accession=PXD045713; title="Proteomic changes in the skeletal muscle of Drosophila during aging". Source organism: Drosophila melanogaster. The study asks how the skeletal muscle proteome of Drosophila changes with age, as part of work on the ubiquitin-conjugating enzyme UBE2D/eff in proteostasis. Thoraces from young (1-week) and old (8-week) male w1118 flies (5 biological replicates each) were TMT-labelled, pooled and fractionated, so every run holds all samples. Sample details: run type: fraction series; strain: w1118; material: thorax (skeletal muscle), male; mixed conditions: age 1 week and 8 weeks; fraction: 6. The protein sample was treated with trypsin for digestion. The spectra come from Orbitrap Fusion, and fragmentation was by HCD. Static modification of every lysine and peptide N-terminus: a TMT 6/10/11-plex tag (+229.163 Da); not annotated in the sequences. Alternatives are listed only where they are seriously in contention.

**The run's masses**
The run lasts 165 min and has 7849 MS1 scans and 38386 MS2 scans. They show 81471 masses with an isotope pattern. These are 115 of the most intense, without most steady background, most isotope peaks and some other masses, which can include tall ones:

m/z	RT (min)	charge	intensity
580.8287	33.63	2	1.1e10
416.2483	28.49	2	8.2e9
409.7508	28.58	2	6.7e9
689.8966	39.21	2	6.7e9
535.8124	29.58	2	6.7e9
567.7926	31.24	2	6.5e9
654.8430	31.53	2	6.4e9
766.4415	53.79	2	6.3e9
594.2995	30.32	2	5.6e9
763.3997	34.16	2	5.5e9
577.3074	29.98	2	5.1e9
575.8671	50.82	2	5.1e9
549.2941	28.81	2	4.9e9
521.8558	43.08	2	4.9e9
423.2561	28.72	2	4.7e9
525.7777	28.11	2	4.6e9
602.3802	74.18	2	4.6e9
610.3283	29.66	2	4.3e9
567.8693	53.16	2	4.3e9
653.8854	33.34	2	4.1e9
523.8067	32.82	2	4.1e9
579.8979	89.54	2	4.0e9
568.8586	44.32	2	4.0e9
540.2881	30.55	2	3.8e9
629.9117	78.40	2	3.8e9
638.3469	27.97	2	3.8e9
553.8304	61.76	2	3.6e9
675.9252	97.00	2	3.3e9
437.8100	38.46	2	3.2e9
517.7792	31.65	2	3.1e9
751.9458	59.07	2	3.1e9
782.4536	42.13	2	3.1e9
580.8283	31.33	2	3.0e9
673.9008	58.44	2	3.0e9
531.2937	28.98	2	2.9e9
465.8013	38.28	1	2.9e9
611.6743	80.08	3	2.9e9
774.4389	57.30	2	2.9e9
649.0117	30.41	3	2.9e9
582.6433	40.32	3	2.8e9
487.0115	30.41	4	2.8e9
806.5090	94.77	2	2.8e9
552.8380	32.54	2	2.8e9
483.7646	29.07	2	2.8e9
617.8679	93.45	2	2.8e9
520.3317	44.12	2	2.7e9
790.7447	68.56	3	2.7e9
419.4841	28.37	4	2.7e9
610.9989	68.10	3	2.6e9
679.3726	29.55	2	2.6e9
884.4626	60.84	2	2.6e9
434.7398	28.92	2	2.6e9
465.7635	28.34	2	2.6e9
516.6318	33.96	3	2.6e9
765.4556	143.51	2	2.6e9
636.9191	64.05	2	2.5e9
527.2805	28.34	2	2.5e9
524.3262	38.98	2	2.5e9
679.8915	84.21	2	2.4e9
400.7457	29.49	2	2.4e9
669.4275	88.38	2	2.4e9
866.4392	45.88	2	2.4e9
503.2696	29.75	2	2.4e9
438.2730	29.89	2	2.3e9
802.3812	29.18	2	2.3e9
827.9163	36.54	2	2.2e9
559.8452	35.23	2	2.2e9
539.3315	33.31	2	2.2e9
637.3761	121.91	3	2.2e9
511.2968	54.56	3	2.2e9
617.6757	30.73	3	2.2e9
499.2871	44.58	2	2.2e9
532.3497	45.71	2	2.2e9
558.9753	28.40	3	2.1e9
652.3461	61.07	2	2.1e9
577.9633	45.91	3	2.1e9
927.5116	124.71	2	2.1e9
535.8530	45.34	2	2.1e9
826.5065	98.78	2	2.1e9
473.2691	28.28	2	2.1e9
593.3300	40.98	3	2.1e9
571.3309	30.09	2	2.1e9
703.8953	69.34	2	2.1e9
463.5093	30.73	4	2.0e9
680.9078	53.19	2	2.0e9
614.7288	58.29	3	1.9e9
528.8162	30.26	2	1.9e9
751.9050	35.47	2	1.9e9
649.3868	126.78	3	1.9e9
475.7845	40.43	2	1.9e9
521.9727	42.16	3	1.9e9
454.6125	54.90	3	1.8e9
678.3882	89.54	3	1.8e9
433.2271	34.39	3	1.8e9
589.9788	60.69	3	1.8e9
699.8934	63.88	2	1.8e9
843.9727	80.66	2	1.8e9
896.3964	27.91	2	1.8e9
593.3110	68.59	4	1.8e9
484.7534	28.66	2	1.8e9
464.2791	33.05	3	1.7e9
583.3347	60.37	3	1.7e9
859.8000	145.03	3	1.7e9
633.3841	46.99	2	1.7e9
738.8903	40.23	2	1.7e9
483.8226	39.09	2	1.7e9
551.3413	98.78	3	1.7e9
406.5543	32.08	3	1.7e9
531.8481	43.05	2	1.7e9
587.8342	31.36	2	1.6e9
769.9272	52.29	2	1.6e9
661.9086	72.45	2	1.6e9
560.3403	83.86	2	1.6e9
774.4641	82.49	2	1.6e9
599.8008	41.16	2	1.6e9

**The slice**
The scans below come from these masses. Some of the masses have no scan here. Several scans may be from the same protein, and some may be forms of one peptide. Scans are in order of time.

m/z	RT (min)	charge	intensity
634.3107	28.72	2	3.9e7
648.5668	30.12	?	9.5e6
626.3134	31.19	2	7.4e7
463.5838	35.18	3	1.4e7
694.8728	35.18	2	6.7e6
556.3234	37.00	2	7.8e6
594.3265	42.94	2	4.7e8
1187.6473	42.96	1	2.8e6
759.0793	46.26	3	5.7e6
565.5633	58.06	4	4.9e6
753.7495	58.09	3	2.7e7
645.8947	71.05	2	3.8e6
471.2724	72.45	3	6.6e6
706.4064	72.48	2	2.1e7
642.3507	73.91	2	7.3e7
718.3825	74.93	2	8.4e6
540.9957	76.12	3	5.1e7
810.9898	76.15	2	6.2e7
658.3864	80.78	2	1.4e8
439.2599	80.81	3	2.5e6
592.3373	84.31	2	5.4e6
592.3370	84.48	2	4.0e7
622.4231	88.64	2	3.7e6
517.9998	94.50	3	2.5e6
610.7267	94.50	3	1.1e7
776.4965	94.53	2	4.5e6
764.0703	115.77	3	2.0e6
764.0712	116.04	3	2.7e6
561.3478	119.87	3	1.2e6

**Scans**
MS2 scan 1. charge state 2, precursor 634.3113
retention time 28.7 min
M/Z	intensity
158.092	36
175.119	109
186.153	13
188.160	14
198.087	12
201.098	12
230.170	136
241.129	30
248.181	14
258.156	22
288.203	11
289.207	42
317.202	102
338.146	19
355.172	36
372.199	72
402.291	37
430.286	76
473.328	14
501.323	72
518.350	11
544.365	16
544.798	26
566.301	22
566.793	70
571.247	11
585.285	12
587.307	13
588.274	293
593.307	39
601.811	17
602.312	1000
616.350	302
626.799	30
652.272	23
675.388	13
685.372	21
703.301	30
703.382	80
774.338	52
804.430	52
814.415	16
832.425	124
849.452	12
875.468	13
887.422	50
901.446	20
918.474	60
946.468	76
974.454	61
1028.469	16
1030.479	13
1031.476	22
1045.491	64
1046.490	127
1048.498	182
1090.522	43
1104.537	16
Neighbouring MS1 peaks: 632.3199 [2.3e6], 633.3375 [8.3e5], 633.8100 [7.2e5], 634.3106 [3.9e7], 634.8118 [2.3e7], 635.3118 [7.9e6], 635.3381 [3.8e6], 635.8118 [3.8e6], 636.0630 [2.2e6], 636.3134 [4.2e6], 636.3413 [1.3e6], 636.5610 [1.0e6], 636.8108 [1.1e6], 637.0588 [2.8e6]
Assigned peaks:
ion	m/z
y1 +R	175.119
y5	652.272
b1 +S	317.202
b2 +L	430.286
b3 +A	501.323
b4 +D	616.350
b5 +S	703.382
b6 +E	832.425
b7 +N	946.468
y1-NH3	158.092
y2-CH4SO	258.156
y3-CH4SO	372.199
y5-CH4SO	588.274
y6-CH4SO	703.301
y7-CH4SO	774.338
y8-CH4SO	887.422
b5-H2O	685.372
b6-H2O	814.415
a1	289.207
a2	402.291
a3	473.328
a5	675.388
a6	804.430
a7	918.474
parent-CH4SO^2+	602.312
cleaved tag	230.170
Rank 1: SLADSENM(+15.99)R (0.99)
Protein: GrpE protein homolog, mitochondrial (Roe1, P48604)

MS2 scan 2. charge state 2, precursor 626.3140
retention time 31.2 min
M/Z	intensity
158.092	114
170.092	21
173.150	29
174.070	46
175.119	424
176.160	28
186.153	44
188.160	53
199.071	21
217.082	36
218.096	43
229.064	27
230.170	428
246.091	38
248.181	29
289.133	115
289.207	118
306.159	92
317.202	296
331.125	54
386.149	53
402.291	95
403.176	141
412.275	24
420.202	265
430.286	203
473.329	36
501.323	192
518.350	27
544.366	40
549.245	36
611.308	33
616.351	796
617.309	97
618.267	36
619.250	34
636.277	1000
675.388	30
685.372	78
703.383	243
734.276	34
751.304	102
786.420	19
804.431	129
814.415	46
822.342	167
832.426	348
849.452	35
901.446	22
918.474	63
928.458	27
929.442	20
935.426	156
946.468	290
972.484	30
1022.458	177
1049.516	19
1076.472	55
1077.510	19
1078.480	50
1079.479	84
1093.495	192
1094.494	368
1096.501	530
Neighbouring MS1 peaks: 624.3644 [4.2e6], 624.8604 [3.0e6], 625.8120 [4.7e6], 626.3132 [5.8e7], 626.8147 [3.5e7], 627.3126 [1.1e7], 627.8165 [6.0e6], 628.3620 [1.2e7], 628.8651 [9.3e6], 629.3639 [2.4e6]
Compared with scan 1, this peptide measures about 15.99 Da lighter. The peaks in common include scan 1's b1, b2, b3, b4, b5, b6, b7 and y1. Shifted by that mass: that scan's y5 to 636.277.
Assigned peaks:
ion	m/z
y1 +R	175.119
y2 +M	306.159
y3 +N	420.202
y4 +E	549.245
y5 +S	636.277
y6 +D	751.304
y7 +A	822.342
y8 +L	935.426
b1 +S	317.202
b2 +L	430.286
b3 +A	501.323
b4 +D	616.351
b5 +S	703.383
b6 +E	832.426
b7 +N	946.468
b8 +M	1077.510
y1-NH3	158.092
y2-NH3	289.133
y3-NH3	403.176
y5-H2O	618.267
y5-NH3	619.250
y6-NH3	734.276
b2-H2O	412.275
b5-H2O	685.372
b6-H2O	814.415
b7-H2O	928.458
b7-NH3	929.442
a1	289.207
a2	402.291
a3	473.329
a5	675.388
a6	804.431
a7	918.474
a8	1049.516
parent-H2O^2+	617.309
int SE-H2O	199.071
int SE	217.082
int NM-CO	218.096
int NM	246.091
int SEN	331.125
cleaved tag	230.170
Rank 1: SLADSENMR (0.99)
Protein: GrpE protein homolog, mitochondrial (Roe1, P48604)

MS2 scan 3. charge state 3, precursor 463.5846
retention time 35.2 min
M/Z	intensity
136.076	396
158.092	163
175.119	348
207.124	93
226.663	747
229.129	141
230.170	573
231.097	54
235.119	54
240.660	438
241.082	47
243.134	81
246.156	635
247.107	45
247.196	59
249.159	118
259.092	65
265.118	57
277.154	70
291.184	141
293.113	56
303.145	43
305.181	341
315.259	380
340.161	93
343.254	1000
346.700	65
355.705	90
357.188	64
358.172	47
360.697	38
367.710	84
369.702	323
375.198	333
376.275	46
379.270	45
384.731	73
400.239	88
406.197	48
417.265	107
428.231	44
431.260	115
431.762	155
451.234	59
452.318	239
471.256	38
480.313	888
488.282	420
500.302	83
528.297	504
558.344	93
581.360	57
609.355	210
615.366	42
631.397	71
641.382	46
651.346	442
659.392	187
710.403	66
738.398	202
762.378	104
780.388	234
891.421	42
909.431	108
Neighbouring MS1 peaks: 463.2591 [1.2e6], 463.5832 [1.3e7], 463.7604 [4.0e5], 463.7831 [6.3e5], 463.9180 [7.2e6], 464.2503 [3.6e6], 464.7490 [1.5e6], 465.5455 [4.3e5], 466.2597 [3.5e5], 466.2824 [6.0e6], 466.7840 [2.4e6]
Assigned peaks:
ion	m/z
y1 +R	175.119
y2 +A	246.156
y3 +E	375.198
y4 +L	488.282
y5 +Y	651.346
y6 +E	780.388
y7 +E	909.431
b1 +L	343.254
b2 +H	480.313
b2^2+	240.660
b3 +E	609.355
b3^2+	305.181
b4 +E	738.398
b4^2+	369.702
b5^2+ +Y	451.234
y1-NH3	158.092
y2-NH3	229.129
y3-H2O	357.188
y3-NH3	358.172
y4-NH3	471.256
y6-H2O	762.378
y7-H2O	891.421
b4-H2O^2+	360.697
a1	315.259
a2	452.318
a3	581.360
a4	710.403
int EE-CO	231.097
int EE-H2O	241.082
int LE	243.134
int YL-CO	249.159
int EE	259.092
int EY-CO	265.118
int YL	277.154
int EY	293.113
int EYL	406.197
imm Y	136.076
cleaved tag	230.170
Rank 1: LHEEYLEAR (0.99)
Protein: FI17836p1 (Dmel\CG17111, Q9VCR4)

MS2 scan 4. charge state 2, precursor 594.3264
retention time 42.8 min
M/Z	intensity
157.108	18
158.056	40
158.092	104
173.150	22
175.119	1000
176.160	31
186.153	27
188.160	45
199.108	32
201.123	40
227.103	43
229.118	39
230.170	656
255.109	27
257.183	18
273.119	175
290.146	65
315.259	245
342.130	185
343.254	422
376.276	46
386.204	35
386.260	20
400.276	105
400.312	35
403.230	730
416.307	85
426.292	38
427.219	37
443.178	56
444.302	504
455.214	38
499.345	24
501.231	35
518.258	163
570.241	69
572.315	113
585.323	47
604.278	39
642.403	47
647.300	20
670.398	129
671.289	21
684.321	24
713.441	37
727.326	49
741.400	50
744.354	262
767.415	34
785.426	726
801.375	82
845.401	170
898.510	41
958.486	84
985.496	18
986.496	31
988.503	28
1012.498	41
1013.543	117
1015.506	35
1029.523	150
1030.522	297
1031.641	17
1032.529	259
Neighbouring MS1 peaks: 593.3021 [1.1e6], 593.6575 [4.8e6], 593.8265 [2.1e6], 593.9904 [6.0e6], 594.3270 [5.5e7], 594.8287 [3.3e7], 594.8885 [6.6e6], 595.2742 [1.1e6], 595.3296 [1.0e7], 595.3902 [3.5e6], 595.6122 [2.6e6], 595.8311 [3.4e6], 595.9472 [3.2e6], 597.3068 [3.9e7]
Assigned peaks:
ion	m/z
y1 +R	175.119
y2 +D	290.146
y3 +I	403.230
y4 +D	518.258
y5 +E	647.300
y6 +P	744.354
y7 +T	845.401
b1 +L	343.254
b2 +T	444.302
b4 +PE	670.398
b5 +D	785.426
b6 +I	898.510
b7 +D	1013.543
y1-H2O	157.108
y1-NH3	158.092
y2-NH3	273.119
y3-NH3	386.204
y4-NH3	501.231
y6-NH3	727.326
b2-H2O	426.292
b5-H2O	767.415
a1	315.259
a2	416.307
a4	642.403
parent-H2O^2+	585.323
int TP	199.108
int DI-CO	201.123
int PE	227.103
int DI	229.118
int PED	342.130
int TPED	443.178
int PEDI	455.214
int PEDID	570.241
cleaved tag	230.170
Rank 1: LTPEDIDR (0.99)
Protein: Endoplasmic reticulum chaperone BiP (Hsc70-3, P29844)

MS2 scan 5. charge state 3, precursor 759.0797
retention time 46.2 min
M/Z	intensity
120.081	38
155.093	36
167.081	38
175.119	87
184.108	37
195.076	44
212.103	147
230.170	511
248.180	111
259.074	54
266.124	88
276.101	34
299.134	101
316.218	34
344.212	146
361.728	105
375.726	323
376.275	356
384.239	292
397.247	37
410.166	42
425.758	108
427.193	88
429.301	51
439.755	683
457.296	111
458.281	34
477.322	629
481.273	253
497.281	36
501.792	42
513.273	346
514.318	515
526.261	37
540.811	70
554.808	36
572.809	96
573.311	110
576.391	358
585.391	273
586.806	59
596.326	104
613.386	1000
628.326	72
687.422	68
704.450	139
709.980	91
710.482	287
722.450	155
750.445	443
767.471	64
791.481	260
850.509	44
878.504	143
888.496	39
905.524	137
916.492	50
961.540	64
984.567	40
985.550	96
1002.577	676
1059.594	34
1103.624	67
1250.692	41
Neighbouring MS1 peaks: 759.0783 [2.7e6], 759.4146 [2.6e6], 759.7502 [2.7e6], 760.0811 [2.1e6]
Assigned peaks:
ion	m/z
y1 +K	376.275
y2 +T	477.322
y3 +V	576.391
y4 +Q	704.450
y5 +S	791.481
y6 +N	905.524
y7 +P	1002.577
y7^2+	501.792
y8 +T	1103.624
y9 +F	1250.692
b1 +N	344.212
b2 +L	457.296
b3 +G	514.318
b4 +V	613.386
b5 +H	750.445
b5^2+	375.726
b6 +Q	878.504
b6^2+	439.755
b7^2+ +M(+15.99)	513.273
b8^2+ +F	586.806
y4-NH3	687.422
y6-NH3	888.496
y7-H2O	984.567
y7-NH3	985.550
b7-CH4SO	961.540
b9-H2O^2+	628.326
a1	316.218
a2	429.301
a4	585.391
a5	722.450
a6	850.509
int PN-CO	184.108
int PN	212.103
int HQ	266.124
int QM(+15.99)	276.101
int PNS	299.134
int PNSQ	427.193
int PNSQV	526.261
imm F	120.081
cleaved tag	230.170
Rank 1: NLGVHQM(+15.99)FTPNSQVTK (0.99)
Protein: GH10112p (nec, Q7JWX3)

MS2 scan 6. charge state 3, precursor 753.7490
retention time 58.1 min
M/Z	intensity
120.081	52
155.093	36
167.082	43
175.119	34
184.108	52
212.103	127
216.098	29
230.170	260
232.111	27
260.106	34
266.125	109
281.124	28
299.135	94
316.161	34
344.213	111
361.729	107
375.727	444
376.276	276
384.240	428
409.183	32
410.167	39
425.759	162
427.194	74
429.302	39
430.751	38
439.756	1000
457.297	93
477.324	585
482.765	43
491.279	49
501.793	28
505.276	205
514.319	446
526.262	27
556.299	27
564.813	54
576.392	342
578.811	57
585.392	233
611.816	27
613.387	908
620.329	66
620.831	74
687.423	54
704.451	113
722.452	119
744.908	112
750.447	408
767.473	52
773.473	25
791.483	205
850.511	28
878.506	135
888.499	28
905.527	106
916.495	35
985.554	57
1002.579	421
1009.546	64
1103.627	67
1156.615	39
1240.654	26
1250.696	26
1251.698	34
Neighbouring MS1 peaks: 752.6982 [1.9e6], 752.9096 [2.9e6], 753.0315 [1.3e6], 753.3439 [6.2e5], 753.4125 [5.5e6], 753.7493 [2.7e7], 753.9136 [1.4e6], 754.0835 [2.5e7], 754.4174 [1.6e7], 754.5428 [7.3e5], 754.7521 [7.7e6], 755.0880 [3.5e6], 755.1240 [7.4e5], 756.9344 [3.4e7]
Against scan 5, the neutral mass is about 15.99 Da lighter. Recurring here: scan 5's y3, y4, y5, y6, y7, y7^2+, y8 and y9. Moved by the same mass, divided by the ion's charge: scan 5's b7^2+ to 505.276, b8^2+ to 578.811.
Assigned peaks:
ion	m/z
y1 +K	376.276
y2 +T	477.324
y3 +V	576.392
y4 +Q	704.451
y5 +S	791.483
y6 +N	905.527
y7 +P	1002.579
y7^2+	501.793
y8 +T	1103.627
y9 +F	1250.696
b1 +N	344.213
b2 +L	457.297
b3 +G	514.319
b4 +V	613.387
b5 +H	750.447
b5^2+	375.727
b6 +Q	878.506
b6^2+	439.756
b7 +M	1009.546
b7^2+	505.276
b8 +F	1156.615
b8^2+	578.811
y4-NH3	687.423
y5-H2O	773.473
y6-NH3	888.499
y7-NH3	985.554
b6-H2O^2+	430.751
b9-H2O^2+	620.329
a2	429.302
a4	585.392
a5	722.452
a6	850.511
int PN-CO	184.108
int PN	212.103
int SQ	216.098
int QM-CO	232.111
int QM	260.106
int HQ	266.125
int PNS-H2O	281.124
int PNS	299.135
int PNSQ	427.194
int PNSQV	526.262
imm F	120.081
cleaved tag	230.170
b9-H2O^2+ 13C	620.831
y9 13C	1251.698
Rank 1: NLGVHQMFTPNSQVTK (0.99)
Protein: GH10112p (nec, Q7JWX3)

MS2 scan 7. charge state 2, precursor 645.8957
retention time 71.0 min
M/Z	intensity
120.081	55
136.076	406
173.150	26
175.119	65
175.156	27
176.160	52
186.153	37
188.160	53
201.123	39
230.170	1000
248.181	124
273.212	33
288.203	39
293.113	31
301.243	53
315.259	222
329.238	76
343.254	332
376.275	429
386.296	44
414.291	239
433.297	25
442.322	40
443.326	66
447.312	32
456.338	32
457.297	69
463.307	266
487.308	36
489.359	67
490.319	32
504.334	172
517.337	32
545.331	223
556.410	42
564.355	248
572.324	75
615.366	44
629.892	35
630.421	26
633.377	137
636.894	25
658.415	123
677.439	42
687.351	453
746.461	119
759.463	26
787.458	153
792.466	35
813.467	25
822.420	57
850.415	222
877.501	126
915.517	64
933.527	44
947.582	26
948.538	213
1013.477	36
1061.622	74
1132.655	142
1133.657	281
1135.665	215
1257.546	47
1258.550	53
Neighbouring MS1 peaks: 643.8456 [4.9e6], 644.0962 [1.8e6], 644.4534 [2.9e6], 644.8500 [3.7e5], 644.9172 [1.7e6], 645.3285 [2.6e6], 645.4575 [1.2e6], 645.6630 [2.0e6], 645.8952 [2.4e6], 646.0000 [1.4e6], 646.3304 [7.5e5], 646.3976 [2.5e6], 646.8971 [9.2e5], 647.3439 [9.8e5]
Assigned peaks:
ion	m/z
y1 +K	376.275
y2 +Q	504.334
y3 +E	633.377
y4 +L	746.461
y5 +M	877.501
y6 +A	948.538
b1 +L	343.254
b2 +A	414.291
b3 +M	545.331
b4 +L	658.415
b5 +E	787.458
b6 +Q	915.517
y2-NH3	487.308
y3-H2O	615.366
a1	315.259
a2	386.296
a3	517.337
a4	630.421
a5	759.463
parent-H2O^2+	636.894
cleaved tag	230.170
Rank 1: LAMLEQK (0.99)
Protein: CLIP-associating protein (chb, Q9NBD7)

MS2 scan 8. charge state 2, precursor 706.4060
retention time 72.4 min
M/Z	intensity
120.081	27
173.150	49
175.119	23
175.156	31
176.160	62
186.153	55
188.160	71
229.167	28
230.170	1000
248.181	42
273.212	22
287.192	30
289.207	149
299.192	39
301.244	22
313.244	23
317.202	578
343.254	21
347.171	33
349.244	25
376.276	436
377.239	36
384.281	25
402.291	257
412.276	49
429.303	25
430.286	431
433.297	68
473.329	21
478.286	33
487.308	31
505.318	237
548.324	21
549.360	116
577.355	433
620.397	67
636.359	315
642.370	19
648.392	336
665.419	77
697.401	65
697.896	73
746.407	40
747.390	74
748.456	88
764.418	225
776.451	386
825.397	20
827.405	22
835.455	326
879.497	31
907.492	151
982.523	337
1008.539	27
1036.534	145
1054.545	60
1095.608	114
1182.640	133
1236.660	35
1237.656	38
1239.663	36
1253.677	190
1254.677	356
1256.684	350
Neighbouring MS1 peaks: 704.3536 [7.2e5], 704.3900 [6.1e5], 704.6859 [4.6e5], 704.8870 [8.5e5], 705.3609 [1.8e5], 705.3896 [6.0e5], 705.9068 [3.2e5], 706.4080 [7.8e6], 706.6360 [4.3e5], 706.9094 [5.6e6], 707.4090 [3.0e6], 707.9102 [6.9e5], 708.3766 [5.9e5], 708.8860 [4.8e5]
Assigned peaks:
ion	m/z
y1 +K	376.276
y2 +E	505.318
y3 +M	636.359
y4 +Q	764.418
y5 +A	835.455
y6 +F	982.523
y7 +I	1095.608
b1 +S	317.202
b2 +I	430.286
b3 +F	577.355
b4 +A	648.392
b5 +Q	776.451
b6 +M	907.492
b7 +E	1036.534
y2-H2O	487.308
y4-H2O	746.407
y4-NH3	747.390
b2-H2O	412.276
a1	289.207
a2	402.291
a3	549.360
a4	620.397
a5	748.456
a6	879.497
a7	1008.539
parent-H2O^2+	697.401
parent-NH3^2+	697.896
int FAQ	347.171
imm F	120.081
cleaved tag	230.170
Rank 1: SIFAQMEK (0.99)
Protein: Ubiquitin carboxyl-terminal hydrolase (Usp14, Q9VKZ8)

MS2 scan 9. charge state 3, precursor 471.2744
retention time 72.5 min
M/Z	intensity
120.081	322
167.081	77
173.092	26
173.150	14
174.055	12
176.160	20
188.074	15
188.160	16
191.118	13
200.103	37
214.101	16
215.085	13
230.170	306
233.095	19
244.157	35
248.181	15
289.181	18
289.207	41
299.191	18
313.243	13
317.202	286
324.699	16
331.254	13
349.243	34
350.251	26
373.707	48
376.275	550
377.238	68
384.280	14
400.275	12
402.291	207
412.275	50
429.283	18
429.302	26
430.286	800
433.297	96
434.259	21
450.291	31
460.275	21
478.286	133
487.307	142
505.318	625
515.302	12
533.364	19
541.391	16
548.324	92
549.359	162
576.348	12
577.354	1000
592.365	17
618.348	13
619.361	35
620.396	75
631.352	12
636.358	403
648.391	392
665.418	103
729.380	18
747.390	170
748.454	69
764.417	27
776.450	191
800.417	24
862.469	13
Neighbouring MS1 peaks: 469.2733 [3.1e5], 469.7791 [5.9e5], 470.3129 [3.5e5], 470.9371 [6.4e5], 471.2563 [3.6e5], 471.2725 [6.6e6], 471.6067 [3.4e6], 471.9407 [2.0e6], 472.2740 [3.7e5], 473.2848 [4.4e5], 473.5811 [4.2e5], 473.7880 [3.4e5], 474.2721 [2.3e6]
Same neutral mass as scan 8, in a different charge state and at about the same time. The peaks in common include that scan's b2, b3, b4, b5, y1, y2, y3 and y4.
Assigned peaks:
ion	m/z
y1 +K	376.275
y2 +E	505.318
y3 +M	636.358
y4 +Q	764.417
b1 +S	317.202
b2 +I	430.286
b3 +F	577.354
b4 +A	648.391
b5 +Q	776.450
y2-H2O	487.307
y2-H2O^2+	244.157
y3-H2O	618.348
y4-NH3	747.390
y4-H2O^2+	373.707
b2-H2O	412.275
a1	289.207
a2	402.291
a3	549.359
a4	620.396
a5	748.454
int AQ	200.103
imm F	120.081
cleaved tag	230.170
Rank 1: SIFAQMEK (0.99)
Protein: Ubiquitin carboxyl-terminal hydrolase (Usp14, Q9VKZ8)

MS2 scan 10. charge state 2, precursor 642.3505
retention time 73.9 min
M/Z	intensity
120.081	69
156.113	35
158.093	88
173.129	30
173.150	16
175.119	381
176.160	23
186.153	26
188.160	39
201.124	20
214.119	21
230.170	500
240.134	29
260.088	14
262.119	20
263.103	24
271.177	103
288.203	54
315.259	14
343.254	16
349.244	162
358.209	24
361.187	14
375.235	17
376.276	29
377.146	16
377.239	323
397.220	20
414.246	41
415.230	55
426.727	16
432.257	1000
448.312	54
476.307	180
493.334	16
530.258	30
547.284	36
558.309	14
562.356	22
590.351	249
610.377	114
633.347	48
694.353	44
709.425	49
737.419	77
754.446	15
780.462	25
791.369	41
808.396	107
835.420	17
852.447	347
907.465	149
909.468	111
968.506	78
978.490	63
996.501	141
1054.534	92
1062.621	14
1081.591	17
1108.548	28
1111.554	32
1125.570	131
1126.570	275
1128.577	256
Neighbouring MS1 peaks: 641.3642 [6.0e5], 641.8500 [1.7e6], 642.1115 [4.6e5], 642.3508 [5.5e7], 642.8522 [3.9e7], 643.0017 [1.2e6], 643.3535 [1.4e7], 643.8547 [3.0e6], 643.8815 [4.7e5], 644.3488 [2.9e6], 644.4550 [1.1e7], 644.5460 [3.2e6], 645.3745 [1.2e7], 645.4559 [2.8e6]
Assigned peaks:
ion	m/z
y1 +R	175.119
y2 +L	288.203
y3 +S	375.235
y4 +G	432.257
y5 +D	547.284
y6 +F	694.353
y7 +N	808.396
y8 +V	907.465
b1 +F	377.239
b2 +V	476.307
b3 +N	590.351
b4 +F	737.419
b5 +D	852.447
b6 +G	909.468
b7 +S	996.501
y1-NH3	158.093
y2-NH3	271.177
y3-NH3	358.209
y4-H2O	414.246
y4-NH3	415.230
y5-NH3	530.258
y7-NH3	791.369
b5-NH3	835.420
b7-H2O	978.490
a1	349.244
a2	448.312
a3	562.356
a4	709.425
a7	968.506
parent-H2O^2+	633.347
int SL-CO	173.129
int SL	201.124
int VN	214.119
int DGS	260.088
int NF	262.119
int FD	263.103
int VNF	361.187
int NFD	377.146
imm F	120.081
cleaved tag	230.170
Rank 1: FVNFDGSLR (0.99)
Protein: Acyl-coenzyme A oxidase 1 (Acox1, Q7KML2)

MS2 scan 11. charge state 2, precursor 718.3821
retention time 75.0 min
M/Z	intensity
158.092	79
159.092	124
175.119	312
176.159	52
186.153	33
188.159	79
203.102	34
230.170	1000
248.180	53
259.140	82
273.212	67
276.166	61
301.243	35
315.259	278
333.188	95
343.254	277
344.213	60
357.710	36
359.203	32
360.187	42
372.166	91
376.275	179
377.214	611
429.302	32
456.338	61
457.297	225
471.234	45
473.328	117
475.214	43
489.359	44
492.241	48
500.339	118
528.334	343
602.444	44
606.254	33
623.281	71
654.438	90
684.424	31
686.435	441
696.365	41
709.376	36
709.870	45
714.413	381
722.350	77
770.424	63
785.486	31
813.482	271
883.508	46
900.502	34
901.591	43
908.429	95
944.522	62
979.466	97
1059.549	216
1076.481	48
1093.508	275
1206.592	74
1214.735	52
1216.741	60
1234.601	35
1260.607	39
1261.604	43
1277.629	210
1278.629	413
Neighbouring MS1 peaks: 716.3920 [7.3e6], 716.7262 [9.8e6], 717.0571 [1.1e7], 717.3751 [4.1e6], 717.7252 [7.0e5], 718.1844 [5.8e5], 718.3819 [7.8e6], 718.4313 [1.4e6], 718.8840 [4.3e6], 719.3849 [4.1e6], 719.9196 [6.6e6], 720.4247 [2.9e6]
Assigned peaks:
ion	m/z
y1 +R	175.119
y2 +T	276.166
y3 +T	377.214
y4 +D	492.241
y5 +M	623.281
y6 +V	722.350
y7 +W	908.429
y8 +A	979.466
y9 +N	1093.508
b1 +I	343.254
b2 +N	457.297
b3 +A	528.334
b4 +W	714.413
b5 +V	813.482
b6 +M	944.522
b7 +D	1059.549
y1-NH3	158.092
y2-NH3	259.140
y3-H2O	359.203
y3-NH3	360.187
y4-NH3	475.214
y5-NH3	606.254
y9-NH3	1076.481
a1	315.259
a2	429.302
a3	500.339
a5	785.486
parent-H2O^2+	709.376
parent-NH3^2+	709.870
int TT	203.102
int NAW	372.166
int NAWV	471.234
imm W	159.092
cleaved tag	230.170
Rank 1: INAWVMDTTR (0.99)
Protein: GH10112p (nec, Q7JWX3)

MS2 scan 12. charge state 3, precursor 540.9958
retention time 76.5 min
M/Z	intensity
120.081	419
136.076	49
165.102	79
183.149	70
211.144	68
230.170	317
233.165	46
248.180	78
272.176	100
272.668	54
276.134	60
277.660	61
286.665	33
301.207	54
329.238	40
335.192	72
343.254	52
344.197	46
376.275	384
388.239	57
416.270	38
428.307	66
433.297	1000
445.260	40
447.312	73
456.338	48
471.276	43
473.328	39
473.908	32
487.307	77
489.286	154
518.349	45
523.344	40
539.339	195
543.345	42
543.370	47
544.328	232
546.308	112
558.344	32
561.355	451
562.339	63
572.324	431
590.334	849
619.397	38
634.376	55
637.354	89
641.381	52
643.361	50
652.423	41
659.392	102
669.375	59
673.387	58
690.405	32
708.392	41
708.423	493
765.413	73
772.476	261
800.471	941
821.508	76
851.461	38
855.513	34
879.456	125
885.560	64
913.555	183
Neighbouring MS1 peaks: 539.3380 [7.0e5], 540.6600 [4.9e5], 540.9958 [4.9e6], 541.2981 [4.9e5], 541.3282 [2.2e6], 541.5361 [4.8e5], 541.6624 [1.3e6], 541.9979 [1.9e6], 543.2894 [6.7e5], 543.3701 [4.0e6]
Assigned peaks:
ion	m/z
y1 +K	376.275
y2 +G	433.297
y3 +Q	561.355
y4 +F	708.423
y5 +I	821.508
b1 +A	301.207
b2 +S	388.239
b3 +T	489.286
b4 +T	590.334
b6 +PL	800.471
b7 +I	913.555
y2-NH3	416.270
y3-H2O	543.345
y3-NH3	544.328
y3-NH3^2+	272.668
b3-H2O	471.276
b4-H2O	572.324
b5-H2O	669.375
a4	562.339
a6	772.476
a7	885.560
int PL-CO	183.149
int PL	211.144
int FQ	276.134
imm F	120.081
cleaved tag	230.170
Rank 1: ASTTPLIFQGK (0.99)
Protein: Peptidase S1 domain-containing protein (CG9645, Q8ING0)
Apparently also in the isolation window: NTLTPVFTAAK (3+), giving b2 445.260, y2 447.312, y3 518.349, b3 558.344, y4 619.397, b4 659.392, b6 855.513

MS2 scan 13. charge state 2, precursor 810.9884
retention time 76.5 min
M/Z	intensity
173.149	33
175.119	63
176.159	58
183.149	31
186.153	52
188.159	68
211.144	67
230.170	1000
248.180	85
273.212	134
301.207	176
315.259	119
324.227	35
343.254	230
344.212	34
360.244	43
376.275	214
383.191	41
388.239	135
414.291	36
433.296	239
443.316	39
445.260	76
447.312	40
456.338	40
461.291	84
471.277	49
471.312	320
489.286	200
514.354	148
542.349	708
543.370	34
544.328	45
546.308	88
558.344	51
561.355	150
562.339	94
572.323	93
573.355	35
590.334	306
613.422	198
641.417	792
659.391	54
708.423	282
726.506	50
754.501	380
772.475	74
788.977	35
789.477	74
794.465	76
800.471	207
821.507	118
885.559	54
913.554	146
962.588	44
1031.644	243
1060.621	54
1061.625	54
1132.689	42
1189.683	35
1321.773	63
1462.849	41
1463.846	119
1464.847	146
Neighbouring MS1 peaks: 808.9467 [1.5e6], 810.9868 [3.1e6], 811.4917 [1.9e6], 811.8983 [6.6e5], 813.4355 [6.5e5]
Same neutral mass as scan 12, in a different charge state and at about the same time. Shared peaks include that scan's b4, b6, b7, y1, y2, y3, y4 and y5.
Assigned peaks:
ion	m/z
y1 +K	376.275
y2 +G	433.296
y3 +Q	561.355
y4 +F	708.423
y5 +I	821.507
y7 +PL	1031.644
y8 +T	1132.689
b1 +A	301.207
b2 +S	388.239
b3 +T	489.286
b4 +T	590.334
b6 +PL	800.471
b7 +I	913.554
b8 +F	1060.621
y3-NH3	544.328
b3-H2O	471.277
b4-H2O	572.323
a1	273.212
a2	360.244
a3	461.291
a4	562.339
a6	772.475
a7	885.559
int PLI	324.227
cleaved tag	230.170
b8 13C	1061.625
Rank 1: ASTTPLIFQGK (0.99)
Protein: Peptidase S1 domain-containing protein (CG9645, Q8ING0)

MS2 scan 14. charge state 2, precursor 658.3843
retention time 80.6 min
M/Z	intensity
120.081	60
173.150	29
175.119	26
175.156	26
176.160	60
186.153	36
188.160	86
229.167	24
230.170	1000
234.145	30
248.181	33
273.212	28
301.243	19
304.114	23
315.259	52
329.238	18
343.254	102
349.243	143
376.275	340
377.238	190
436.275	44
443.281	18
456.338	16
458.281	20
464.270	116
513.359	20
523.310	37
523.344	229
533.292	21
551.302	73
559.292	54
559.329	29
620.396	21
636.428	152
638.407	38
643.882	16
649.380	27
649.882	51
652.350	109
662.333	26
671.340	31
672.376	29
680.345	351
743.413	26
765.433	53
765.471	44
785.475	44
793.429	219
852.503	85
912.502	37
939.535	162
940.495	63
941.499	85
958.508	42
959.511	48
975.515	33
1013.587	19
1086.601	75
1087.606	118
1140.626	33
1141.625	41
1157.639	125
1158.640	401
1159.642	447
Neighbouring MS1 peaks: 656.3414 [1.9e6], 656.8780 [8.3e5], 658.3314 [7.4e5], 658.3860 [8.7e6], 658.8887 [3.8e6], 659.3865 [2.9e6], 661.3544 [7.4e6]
Assigned peaks:
ion	m/z
y1 +K	376.275
y2 +F	523.344
y3 +L	636.428
y4 +E	765.471
y5 +S	852.503
y6 +S	939.535
b1 +F	377.238
b2 +S	464.270
b3 +S	551.302
b4 +E	680.345
b5 +L	793.429
b6 +F	940.495
b3-H2O	533.292
b4-H2O	662.333
a1	349.243
a2	436.275
a3	523.310
a4	652.350
a5	765.433
a6	912.502
parent-H2O^2+	649.380
int SSE	304.114
imm F	120.081
cleaved tag	230.170
Rank 1: FSSELFK (0.99)
Protein: GH10112p (nec, Q7JWX3)

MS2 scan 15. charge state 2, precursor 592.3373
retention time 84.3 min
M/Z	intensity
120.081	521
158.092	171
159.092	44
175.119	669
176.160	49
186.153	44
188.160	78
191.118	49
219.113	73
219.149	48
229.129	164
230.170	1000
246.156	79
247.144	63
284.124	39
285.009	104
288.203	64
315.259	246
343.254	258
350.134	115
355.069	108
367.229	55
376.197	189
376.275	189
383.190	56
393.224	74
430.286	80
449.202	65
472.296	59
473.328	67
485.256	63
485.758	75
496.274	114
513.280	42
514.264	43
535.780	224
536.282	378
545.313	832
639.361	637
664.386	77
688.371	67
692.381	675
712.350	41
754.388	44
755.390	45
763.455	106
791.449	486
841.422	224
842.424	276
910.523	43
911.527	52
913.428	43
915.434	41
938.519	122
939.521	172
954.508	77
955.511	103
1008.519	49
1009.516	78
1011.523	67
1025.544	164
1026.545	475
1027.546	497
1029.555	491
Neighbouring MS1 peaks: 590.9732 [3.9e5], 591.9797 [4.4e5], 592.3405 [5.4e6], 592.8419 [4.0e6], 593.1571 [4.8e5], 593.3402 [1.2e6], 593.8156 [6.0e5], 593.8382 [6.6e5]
Assigned peaks:
ion	m/z
y1 +R	175.119
y2 +A	246.156
y3 +F	393.224
y5 +FV	639.361
y6 +D	754.388
y7 +S	841.422
b1 +I	343.254
b2 +S	430.286
b3 +D	545.313
b4 +F	692.381
b5 +V	791.449
b6 +F	938.519
y1-NH3	158.092
y2-NH3	229.129
y3-NH3	376.197
a1	315.259
a4	664.386
a5	763.455
a6	910.523
int FA-CO	191.118
int FA	219.113
int FV-CO	219.149
int FV	247.144
int SDF	350.134
int SDFV	449.202
imm F	120.081
cleaved tag	230.170
Rank 1: ISDFVFAR (0.99)
Protein: ALG-2 interacting protein X (ALiX, Q9VB05)

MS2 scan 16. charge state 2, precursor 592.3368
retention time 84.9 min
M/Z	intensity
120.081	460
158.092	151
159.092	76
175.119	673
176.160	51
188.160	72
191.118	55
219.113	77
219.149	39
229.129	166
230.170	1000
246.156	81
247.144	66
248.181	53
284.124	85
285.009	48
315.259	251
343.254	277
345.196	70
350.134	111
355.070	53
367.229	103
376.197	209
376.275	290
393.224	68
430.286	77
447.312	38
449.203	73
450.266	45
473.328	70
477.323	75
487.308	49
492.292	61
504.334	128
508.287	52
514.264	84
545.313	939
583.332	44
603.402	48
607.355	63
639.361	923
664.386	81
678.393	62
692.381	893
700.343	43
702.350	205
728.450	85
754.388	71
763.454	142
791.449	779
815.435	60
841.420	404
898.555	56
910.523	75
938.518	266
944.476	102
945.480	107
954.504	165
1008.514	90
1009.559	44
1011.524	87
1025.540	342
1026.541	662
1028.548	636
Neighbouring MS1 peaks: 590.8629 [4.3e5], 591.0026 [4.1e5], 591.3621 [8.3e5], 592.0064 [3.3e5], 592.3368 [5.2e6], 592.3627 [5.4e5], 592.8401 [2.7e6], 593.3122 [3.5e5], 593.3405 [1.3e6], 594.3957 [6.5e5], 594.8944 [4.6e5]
Same precursor as scan 15. Recurring here: scan 15's b5, b6, y1, y2, y3, y5, y6 and y7.
Assigned peaks:
ion	m/z
y1 +R	175.119
y2 +A	246.156
y3 +F	393.224
y4 +V	492.292
y5 +F	639.361
y6 +D	754.388
y7 +S	841.420
b1 +I	343.254
b2 +S	430.286
b3 +D	545.313
b4 +F	692.381
b5 +V	791.449
b6 +F	938.518
b7 +A	1009.559
y1-NH3	158.092
y2-NH3	229.129
y3-NH3	376.197
a1	315.259
a4	664.386
a5	763.454
a6	910.523
parent-H2O^2+	583.332
int FA-CO	191.118
int FA	219.113
int FV-CO	219.149
int FV	247.144
int SDF	350.134
int SDFV	449.203
imm F	120.081
cleaved tag	230.170
Rank 1: ISDFVFAR (0.99)
Protein: ALG-2 interacting protein X (ALiX, Q9VB05)
Apparently also in the isolation window: DIEDLELNVQK (3+), giving y1 376.275, y2 504.334, y3 603.402, b4 702.350, b5 815.435, b6 944.476

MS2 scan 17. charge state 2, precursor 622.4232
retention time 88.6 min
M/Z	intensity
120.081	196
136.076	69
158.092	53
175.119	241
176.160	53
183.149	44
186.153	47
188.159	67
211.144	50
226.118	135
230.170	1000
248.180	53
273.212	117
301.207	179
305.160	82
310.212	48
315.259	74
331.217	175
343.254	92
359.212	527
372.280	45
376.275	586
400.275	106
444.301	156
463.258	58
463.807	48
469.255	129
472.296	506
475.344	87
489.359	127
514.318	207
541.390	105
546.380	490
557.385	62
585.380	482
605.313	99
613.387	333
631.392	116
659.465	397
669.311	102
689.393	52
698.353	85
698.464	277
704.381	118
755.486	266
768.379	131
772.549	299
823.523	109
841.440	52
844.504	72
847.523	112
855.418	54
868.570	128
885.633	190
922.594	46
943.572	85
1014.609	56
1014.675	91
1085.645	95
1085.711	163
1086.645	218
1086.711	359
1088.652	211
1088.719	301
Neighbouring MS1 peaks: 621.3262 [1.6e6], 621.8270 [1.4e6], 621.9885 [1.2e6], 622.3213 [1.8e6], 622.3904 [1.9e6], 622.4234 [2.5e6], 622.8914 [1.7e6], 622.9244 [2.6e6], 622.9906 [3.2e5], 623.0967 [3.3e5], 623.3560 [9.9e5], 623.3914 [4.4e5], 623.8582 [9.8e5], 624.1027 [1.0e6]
Assigned peaks:
ion	m/z
y1 +K	376.275
y2 +V	475.344
y3 +A	546.380
y4 +L	659.465
y5 +L	772.549
b1 +L	343.254
b2 +E	472.296
b3 +L	585.380
b4 +L	698.464
b6 +AV	868.570
a1	315.259
a2	444.301
a3	557.385
cleaved tag	230.170
Rank 1: LELLAVK (0.90)
Protein: EG:22E5.6 protein (EG:22E5.6, O77265)

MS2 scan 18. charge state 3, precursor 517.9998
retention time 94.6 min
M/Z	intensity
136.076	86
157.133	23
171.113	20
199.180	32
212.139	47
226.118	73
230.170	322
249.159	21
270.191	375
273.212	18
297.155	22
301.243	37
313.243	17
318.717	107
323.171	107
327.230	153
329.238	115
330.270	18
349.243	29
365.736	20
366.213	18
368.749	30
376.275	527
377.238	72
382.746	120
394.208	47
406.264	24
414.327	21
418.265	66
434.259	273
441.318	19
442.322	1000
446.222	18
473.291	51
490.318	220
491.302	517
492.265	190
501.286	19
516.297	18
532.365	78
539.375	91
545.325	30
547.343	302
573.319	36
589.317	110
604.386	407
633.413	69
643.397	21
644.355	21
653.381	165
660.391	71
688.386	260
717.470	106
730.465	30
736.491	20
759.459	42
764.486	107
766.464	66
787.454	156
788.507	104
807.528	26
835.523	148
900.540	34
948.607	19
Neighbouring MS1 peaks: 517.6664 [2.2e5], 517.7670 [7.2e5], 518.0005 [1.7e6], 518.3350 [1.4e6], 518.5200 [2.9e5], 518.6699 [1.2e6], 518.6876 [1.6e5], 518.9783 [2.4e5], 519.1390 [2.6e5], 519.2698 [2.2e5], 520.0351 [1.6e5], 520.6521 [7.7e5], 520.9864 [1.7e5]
Assigned peaks:
ion	m/z
y1 +K	376.275
y2 +D	491.302
y3 +I	604.386
y4 +L	717.470
y5 +A	788.507
b1 +V	329.238
b2 +L	442.322
b3 +P	539.375
b5 +PQ	764.486
b6 +A	835.523
b7 +L	948.607
y2-H2O	473.291
a1	301.243
a2	414.327
a5	736.491
a6	807.528
int PQ	226.118
int PQA	297.155
int PPQ	323.171
int PPQA	394.208
cleaved tag	230.170
Rank 1: VLPPQALIDK (0.99)
Protein: CLIP-associating protein (chb, Q9NBD7)
Apparently also in the isolation window: FDPVVLYNK (3+), giving y2 490.318, b2 492.265, b3 589.317, y3 653.381, b4 688.386, y4 766.464, b5 787.454, b6 900.540

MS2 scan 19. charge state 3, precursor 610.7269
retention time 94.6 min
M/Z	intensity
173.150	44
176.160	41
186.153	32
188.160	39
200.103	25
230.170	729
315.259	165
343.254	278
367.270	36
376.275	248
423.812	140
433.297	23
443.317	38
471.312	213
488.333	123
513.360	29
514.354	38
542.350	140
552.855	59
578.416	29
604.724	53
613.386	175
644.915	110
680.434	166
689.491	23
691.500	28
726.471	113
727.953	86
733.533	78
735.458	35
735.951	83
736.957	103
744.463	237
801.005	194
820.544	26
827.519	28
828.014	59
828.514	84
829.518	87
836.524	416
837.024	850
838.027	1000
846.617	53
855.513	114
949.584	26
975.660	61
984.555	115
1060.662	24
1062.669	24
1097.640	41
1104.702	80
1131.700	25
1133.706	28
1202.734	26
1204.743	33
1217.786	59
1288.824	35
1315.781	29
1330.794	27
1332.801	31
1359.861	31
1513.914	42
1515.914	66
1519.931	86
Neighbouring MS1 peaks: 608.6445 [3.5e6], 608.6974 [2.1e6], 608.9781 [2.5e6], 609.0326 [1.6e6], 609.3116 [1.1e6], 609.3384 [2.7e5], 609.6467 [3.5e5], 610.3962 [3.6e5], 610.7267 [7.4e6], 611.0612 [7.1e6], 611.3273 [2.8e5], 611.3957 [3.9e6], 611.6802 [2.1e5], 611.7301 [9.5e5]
Assigned peaks:
ion	m/z
y1 +K	376.275
y2 +K	733.533
y2^2+	367.270
y3 +L	846.617
y3^2+	423.812
y4 +E	975.660
y4^2+	488.333
y5 +E	1104.702
y5^2+	552.855
y6 +L	1217.786
y7 +A	1288.824
y7^2+	644.915
y8 +A	1359.861
y8^2+	680.434
y9^2+ +Q	744.463
b1 +L	343.254
b2 +Q	471.312
b3 +A	542.350
b4 +A	613.386
b5 +L	726.471
b6 +E	855.513
b7 +E	984.555
b8 +L	1097.640
b9^2+ +K	727.953
y9-H2O^2+	735.458
y9-NH3^2+	735.951
a1	315.259
a2	443.317
a3	514.354
a6	827.519
parent-H2O^3+	604.724
int QA	200.103
cleaved tag	230.170
Rank 1: LQAALEELKK (0.99)
Protein: Restin homolog (CLIP-190, Q9VJE5)

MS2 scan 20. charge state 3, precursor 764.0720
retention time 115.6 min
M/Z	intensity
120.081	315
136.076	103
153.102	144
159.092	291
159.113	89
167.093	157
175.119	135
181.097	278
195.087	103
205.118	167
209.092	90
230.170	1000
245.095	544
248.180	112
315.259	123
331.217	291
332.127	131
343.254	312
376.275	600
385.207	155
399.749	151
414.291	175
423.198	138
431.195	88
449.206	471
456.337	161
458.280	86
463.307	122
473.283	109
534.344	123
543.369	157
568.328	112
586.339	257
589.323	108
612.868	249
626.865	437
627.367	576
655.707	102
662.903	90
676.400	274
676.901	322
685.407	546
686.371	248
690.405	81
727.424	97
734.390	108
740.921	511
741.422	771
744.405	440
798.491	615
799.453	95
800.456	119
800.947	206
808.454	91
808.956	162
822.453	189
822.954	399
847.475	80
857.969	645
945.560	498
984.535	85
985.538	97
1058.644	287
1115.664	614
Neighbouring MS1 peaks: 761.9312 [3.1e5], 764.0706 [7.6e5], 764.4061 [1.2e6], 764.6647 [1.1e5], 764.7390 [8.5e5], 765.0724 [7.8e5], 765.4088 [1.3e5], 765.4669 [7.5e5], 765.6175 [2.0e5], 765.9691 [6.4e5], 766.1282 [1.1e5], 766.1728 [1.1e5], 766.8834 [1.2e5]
Assigned peaks:
ion	m/z
y2 +SV	205.118
y4 +PM(+15.99)	449.206
b1 +T	331.217
b4 +PAS	586.339
b5 +V	685.407
b6 +L	798.491
b7 +F	945.560
b8 +I	1058.644
b9 +G	1115.664
b10^2+ +H	626.865
b11^2+ +V	676.400
b12^2+ +E	740.921
b13^2+ +Y	822.453
y4-CH4SO	385.207
y4-H2O	431.195
b4-H2O	568.328
int PM(+15.99)S	332.127
int GHVE	423.198
imm F	120.081
imm Y	136.076
cleaved tag	230.170
b10^2+ 13C	627.367
b11^2+ 13C	676.901
b12^2+ 13C	741.422
Rank 1: TPASVLFIGHVEYPTPM(+15.99)SV (0.99)
Protein: GH10112p (nec, Q7JWX3)

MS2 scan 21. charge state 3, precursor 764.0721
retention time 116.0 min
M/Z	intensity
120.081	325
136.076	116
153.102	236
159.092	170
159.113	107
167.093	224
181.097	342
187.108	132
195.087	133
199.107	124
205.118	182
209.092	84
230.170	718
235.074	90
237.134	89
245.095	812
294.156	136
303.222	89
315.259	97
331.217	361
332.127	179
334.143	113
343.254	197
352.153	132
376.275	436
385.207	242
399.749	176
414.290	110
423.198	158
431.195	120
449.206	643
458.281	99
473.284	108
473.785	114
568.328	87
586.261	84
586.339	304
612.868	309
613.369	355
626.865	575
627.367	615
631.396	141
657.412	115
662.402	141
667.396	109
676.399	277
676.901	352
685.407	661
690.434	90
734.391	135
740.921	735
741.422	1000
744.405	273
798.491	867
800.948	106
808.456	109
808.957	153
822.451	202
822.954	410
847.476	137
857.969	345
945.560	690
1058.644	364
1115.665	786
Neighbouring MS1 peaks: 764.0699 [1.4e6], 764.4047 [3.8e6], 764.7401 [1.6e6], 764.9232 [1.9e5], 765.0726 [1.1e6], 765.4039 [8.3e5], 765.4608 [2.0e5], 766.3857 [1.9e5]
Same precursor as scan 20 and at about the same time. Recurring here: that scan's b8, b9, b10^2+, b11^2+, b12^2+, b13^2+, y2 and y4.
Assigned peaks:
ion	m/z
y2 +SV	205.118
y3 +M(+15.99)	352.153
y4 +P	449.206
b1 +T	331.217
b4 +PAS	586.339
b5 +V	685.407
b6 +L	798.491
b7 +F	945.560
b8 +I	1058.644
b9 +G	1115.665
b10^2+ +H	626.865
b11^2+ +V	676.399
b12^2+ +E	740.921
b13^2+ +Y	822.451
y2-H2O	187.108
y3-H2O	334.143
y4-CH4SO	385.207
y4-H2O	431.195
b4-H2O	568.328
b5-H2O	667.396
a1	303.222
a5	657.412
int GH-CO	167.093
int PT-H2O	181.097
int GH	195.087
int PT	199.107
int M(+15.99)S	235.074
int HV	237.134
int PM(+15.99)	245.095
int GHV	294.156
int PM(+15.99)S	332.127
int GHVE	423.198
imm F	120.081
imm Y	136.076
cleaved tag	230.170
b10^2+ 13C	627.367
b11^2+ 13C	676.901
b12^2+ 13C	741.422
Rank 1: TPASVLFIGHVEYPTPM(+15.99)SV (0.99)
Protein: GH10112p (nec, Q7JWX3)

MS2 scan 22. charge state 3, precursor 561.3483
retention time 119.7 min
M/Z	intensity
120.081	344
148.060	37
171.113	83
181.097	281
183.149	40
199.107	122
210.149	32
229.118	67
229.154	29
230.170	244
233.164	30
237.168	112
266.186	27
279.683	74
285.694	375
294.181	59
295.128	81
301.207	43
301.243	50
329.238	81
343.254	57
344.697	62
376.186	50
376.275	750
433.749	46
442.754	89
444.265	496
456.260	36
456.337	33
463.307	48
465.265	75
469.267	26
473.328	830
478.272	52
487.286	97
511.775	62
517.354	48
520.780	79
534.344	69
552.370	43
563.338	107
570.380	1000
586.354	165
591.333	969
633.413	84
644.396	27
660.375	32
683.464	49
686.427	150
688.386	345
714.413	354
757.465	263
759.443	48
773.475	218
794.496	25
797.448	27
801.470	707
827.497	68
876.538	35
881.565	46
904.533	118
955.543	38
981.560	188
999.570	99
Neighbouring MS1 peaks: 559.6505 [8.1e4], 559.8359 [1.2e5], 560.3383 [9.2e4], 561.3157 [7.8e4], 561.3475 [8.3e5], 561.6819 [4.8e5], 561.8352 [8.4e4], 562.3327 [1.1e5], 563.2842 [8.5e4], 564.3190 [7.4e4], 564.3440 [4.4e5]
Assigned peaks:
ion	m/z
y1 +K	376.275
y2 +P	473.328
y2^2+	237.168
y3 +P	570.380
y3^2+	285.694
y4 +I	683.464
y6 +PT	881.565
b1 +V	329.238
b2 +D	444.265
b3 +F	591.333
b4 +P	688.386
b5 +I	801.470
b7 +PT	999.570
y3-H2O	552.370
b7-H2O	981.560
a1	301.243
a3	563.338
a5	773.475
int PT-CO	171.113
int PT-H2O	181.097
int PT	199.107
imm F	120.081
cleaved tag	230.170
Rank 1: VDFPIPTIPPK (0.99)
Protein: Peptidase S1 domain-containing protein (CG9645, Q8ING0)

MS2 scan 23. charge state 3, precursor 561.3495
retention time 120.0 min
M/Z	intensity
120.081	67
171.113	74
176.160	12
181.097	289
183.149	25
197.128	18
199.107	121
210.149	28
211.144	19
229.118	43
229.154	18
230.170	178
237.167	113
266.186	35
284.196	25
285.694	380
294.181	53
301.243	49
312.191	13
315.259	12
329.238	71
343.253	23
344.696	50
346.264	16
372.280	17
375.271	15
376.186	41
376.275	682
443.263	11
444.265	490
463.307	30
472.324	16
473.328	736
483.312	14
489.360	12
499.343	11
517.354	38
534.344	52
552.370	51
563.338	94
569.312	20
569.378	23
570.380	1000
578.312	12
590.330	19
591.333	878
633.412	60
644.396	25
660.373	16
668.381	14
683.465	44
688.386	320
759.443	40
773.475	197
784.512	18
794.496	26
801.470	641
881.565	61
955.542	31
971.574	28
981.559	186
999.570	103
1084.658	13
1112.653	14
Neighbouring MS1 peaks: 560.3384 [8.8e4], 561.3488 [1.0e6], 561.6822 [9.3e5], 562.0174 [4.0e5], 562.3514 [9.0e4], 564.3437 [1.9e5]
Same precursor as scan 22 and at about the same time. Recurring here: scan 22's b7, y1, y2, y2^2+, y3, y3^2+, y4 and y6.
Assigned peaks:
ion	m/z
y1 +K	376.275
y2 +P	473.328
y2^2+	237.167
y3 +P	570.380
y3^2+	285.694
y4 +I	683.465
y5 +T	784.512
y6 +P	881.565
b1 +V	329.238
b2 +D	444.265
b3 +F	591.333
b4 +P	688.386
b5 +I	801.470
b7 +PT	999.570
b8 +I	1112.653
y3-H2O	552.370
b7-H2O	981.559
a1	301.243
a3	563.338
a5	773.475
a7	971.574
a8	1084.658
int PT-CO	171.113
int PT-H2O	181.097
int PI-CO	183.149
int PT	199.107
int PI	211.144
int IPT-H2O	294.181
int IPT	312.191
imm F	120.081
cleaved tag	230.170
Rank 1: VDFPIPTIPPK (0.99)
Protein: Peptidase S1 domain-containing protein (CG9645, Q8ING0)

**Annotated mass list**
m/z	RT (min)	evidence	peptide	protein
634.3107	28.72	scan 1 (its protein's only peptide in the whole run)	SLADSENM(+15.99)R	Roe1 (rests on one peptide)
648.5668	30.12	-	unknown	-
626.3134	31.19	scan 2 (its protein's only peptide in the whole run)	SLADSENMR	Roe1 (rests on one peptide)
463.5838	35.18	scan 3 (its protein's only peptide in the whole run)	LHEEYLEAR	FI17836p1 (Q9VCR4) (rests on one peptide)
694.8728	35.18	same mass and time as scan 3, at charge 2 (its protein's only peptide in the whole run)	LHEEYLEAR	FI17836p1 (Q9VCR4) (rests on one peptide)
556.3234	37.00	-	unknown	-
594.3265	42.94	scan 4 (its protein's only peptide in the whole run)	LTPEDIDR	Hsc70-3 (rests on one peptide)
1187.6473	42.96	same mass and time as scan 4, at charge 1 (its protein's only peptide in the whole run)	LTPEDIDR	Hsc70-3 (rests on one peptide)
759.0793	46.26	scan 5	NLGVHQM(+15.99)FTPNSQVTK	nec
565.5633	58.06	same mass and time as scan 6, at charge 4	NLGVHQMFTPNSQVTK	nec
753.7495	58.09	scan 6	NLGVHQMFTPNSQVTK	nec
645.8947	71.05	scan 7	LAMLEQK	chb
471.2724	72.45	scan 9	SIFAQMEK	Usp14
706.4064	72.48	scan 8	SIFAQMEK	Usp14
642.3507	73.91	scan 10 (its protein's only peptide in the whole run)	FVNFDGSLR	Acox1 (rests on one peptide)
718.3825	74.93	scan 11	INAWVMDTTR	nec
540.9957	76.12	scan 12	ASTTPLIFQGK	Peptidase S1 domain-containing protein (Q8ING0)
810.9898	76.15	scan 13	ASTTPLIFQGK	Peptidase S1 domain-containing protein (Q8ING0)
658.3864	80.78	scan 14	FSSELFK	nec
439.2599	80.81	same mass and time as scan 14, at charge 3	FSSELFK	nec
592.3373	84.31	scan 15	ISDFVFAR	ALiX
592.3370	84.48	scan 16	ISDFVFAR	ALiX
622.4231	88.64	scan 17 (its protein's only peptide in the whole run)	LELLAVK	EG:22E5.6 (rests on one peptide)
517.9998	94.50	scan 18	VLPPQALIDK	chb
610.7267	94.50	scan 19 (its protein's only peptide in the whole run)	LQAALEELKK	CLIP-190 (rests on one peptide)
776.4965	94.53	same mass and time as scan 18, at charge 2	VLPPQALIDK	chb
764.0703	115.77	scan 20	TPASVLFIGHVEYPTPM(+15.99)SV	nec
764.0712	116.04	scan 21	TPASVLFIGHVEYPTPM(+15.99)SV	nec
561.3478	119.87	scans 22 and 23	VDFPIPTIPPK	Peptidase S1 domain-containing protein (Q8ING0)

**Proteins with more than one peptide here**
- Scans 5, 6, 11, 14, 20 and 21: 4 peptides of GH10112p (nec, Q7JWX3). These scans cover residues 110-116, 231-240, 385-400 and 458-476 of its 476 residues.
- Scans 7 and 18: 2 peptides of CLIP-associating protein (chb, Q9NBD7). These scans cover residues 122-131 and 218-224 of its 1491 residues.
- Scans 12, 13, 22 and 23: 2 peptides of Peptidase S1 domain-containing protein (CG9645, Q8ING0). These scans cover residues 99-109 and 268-278 of its 520 residues.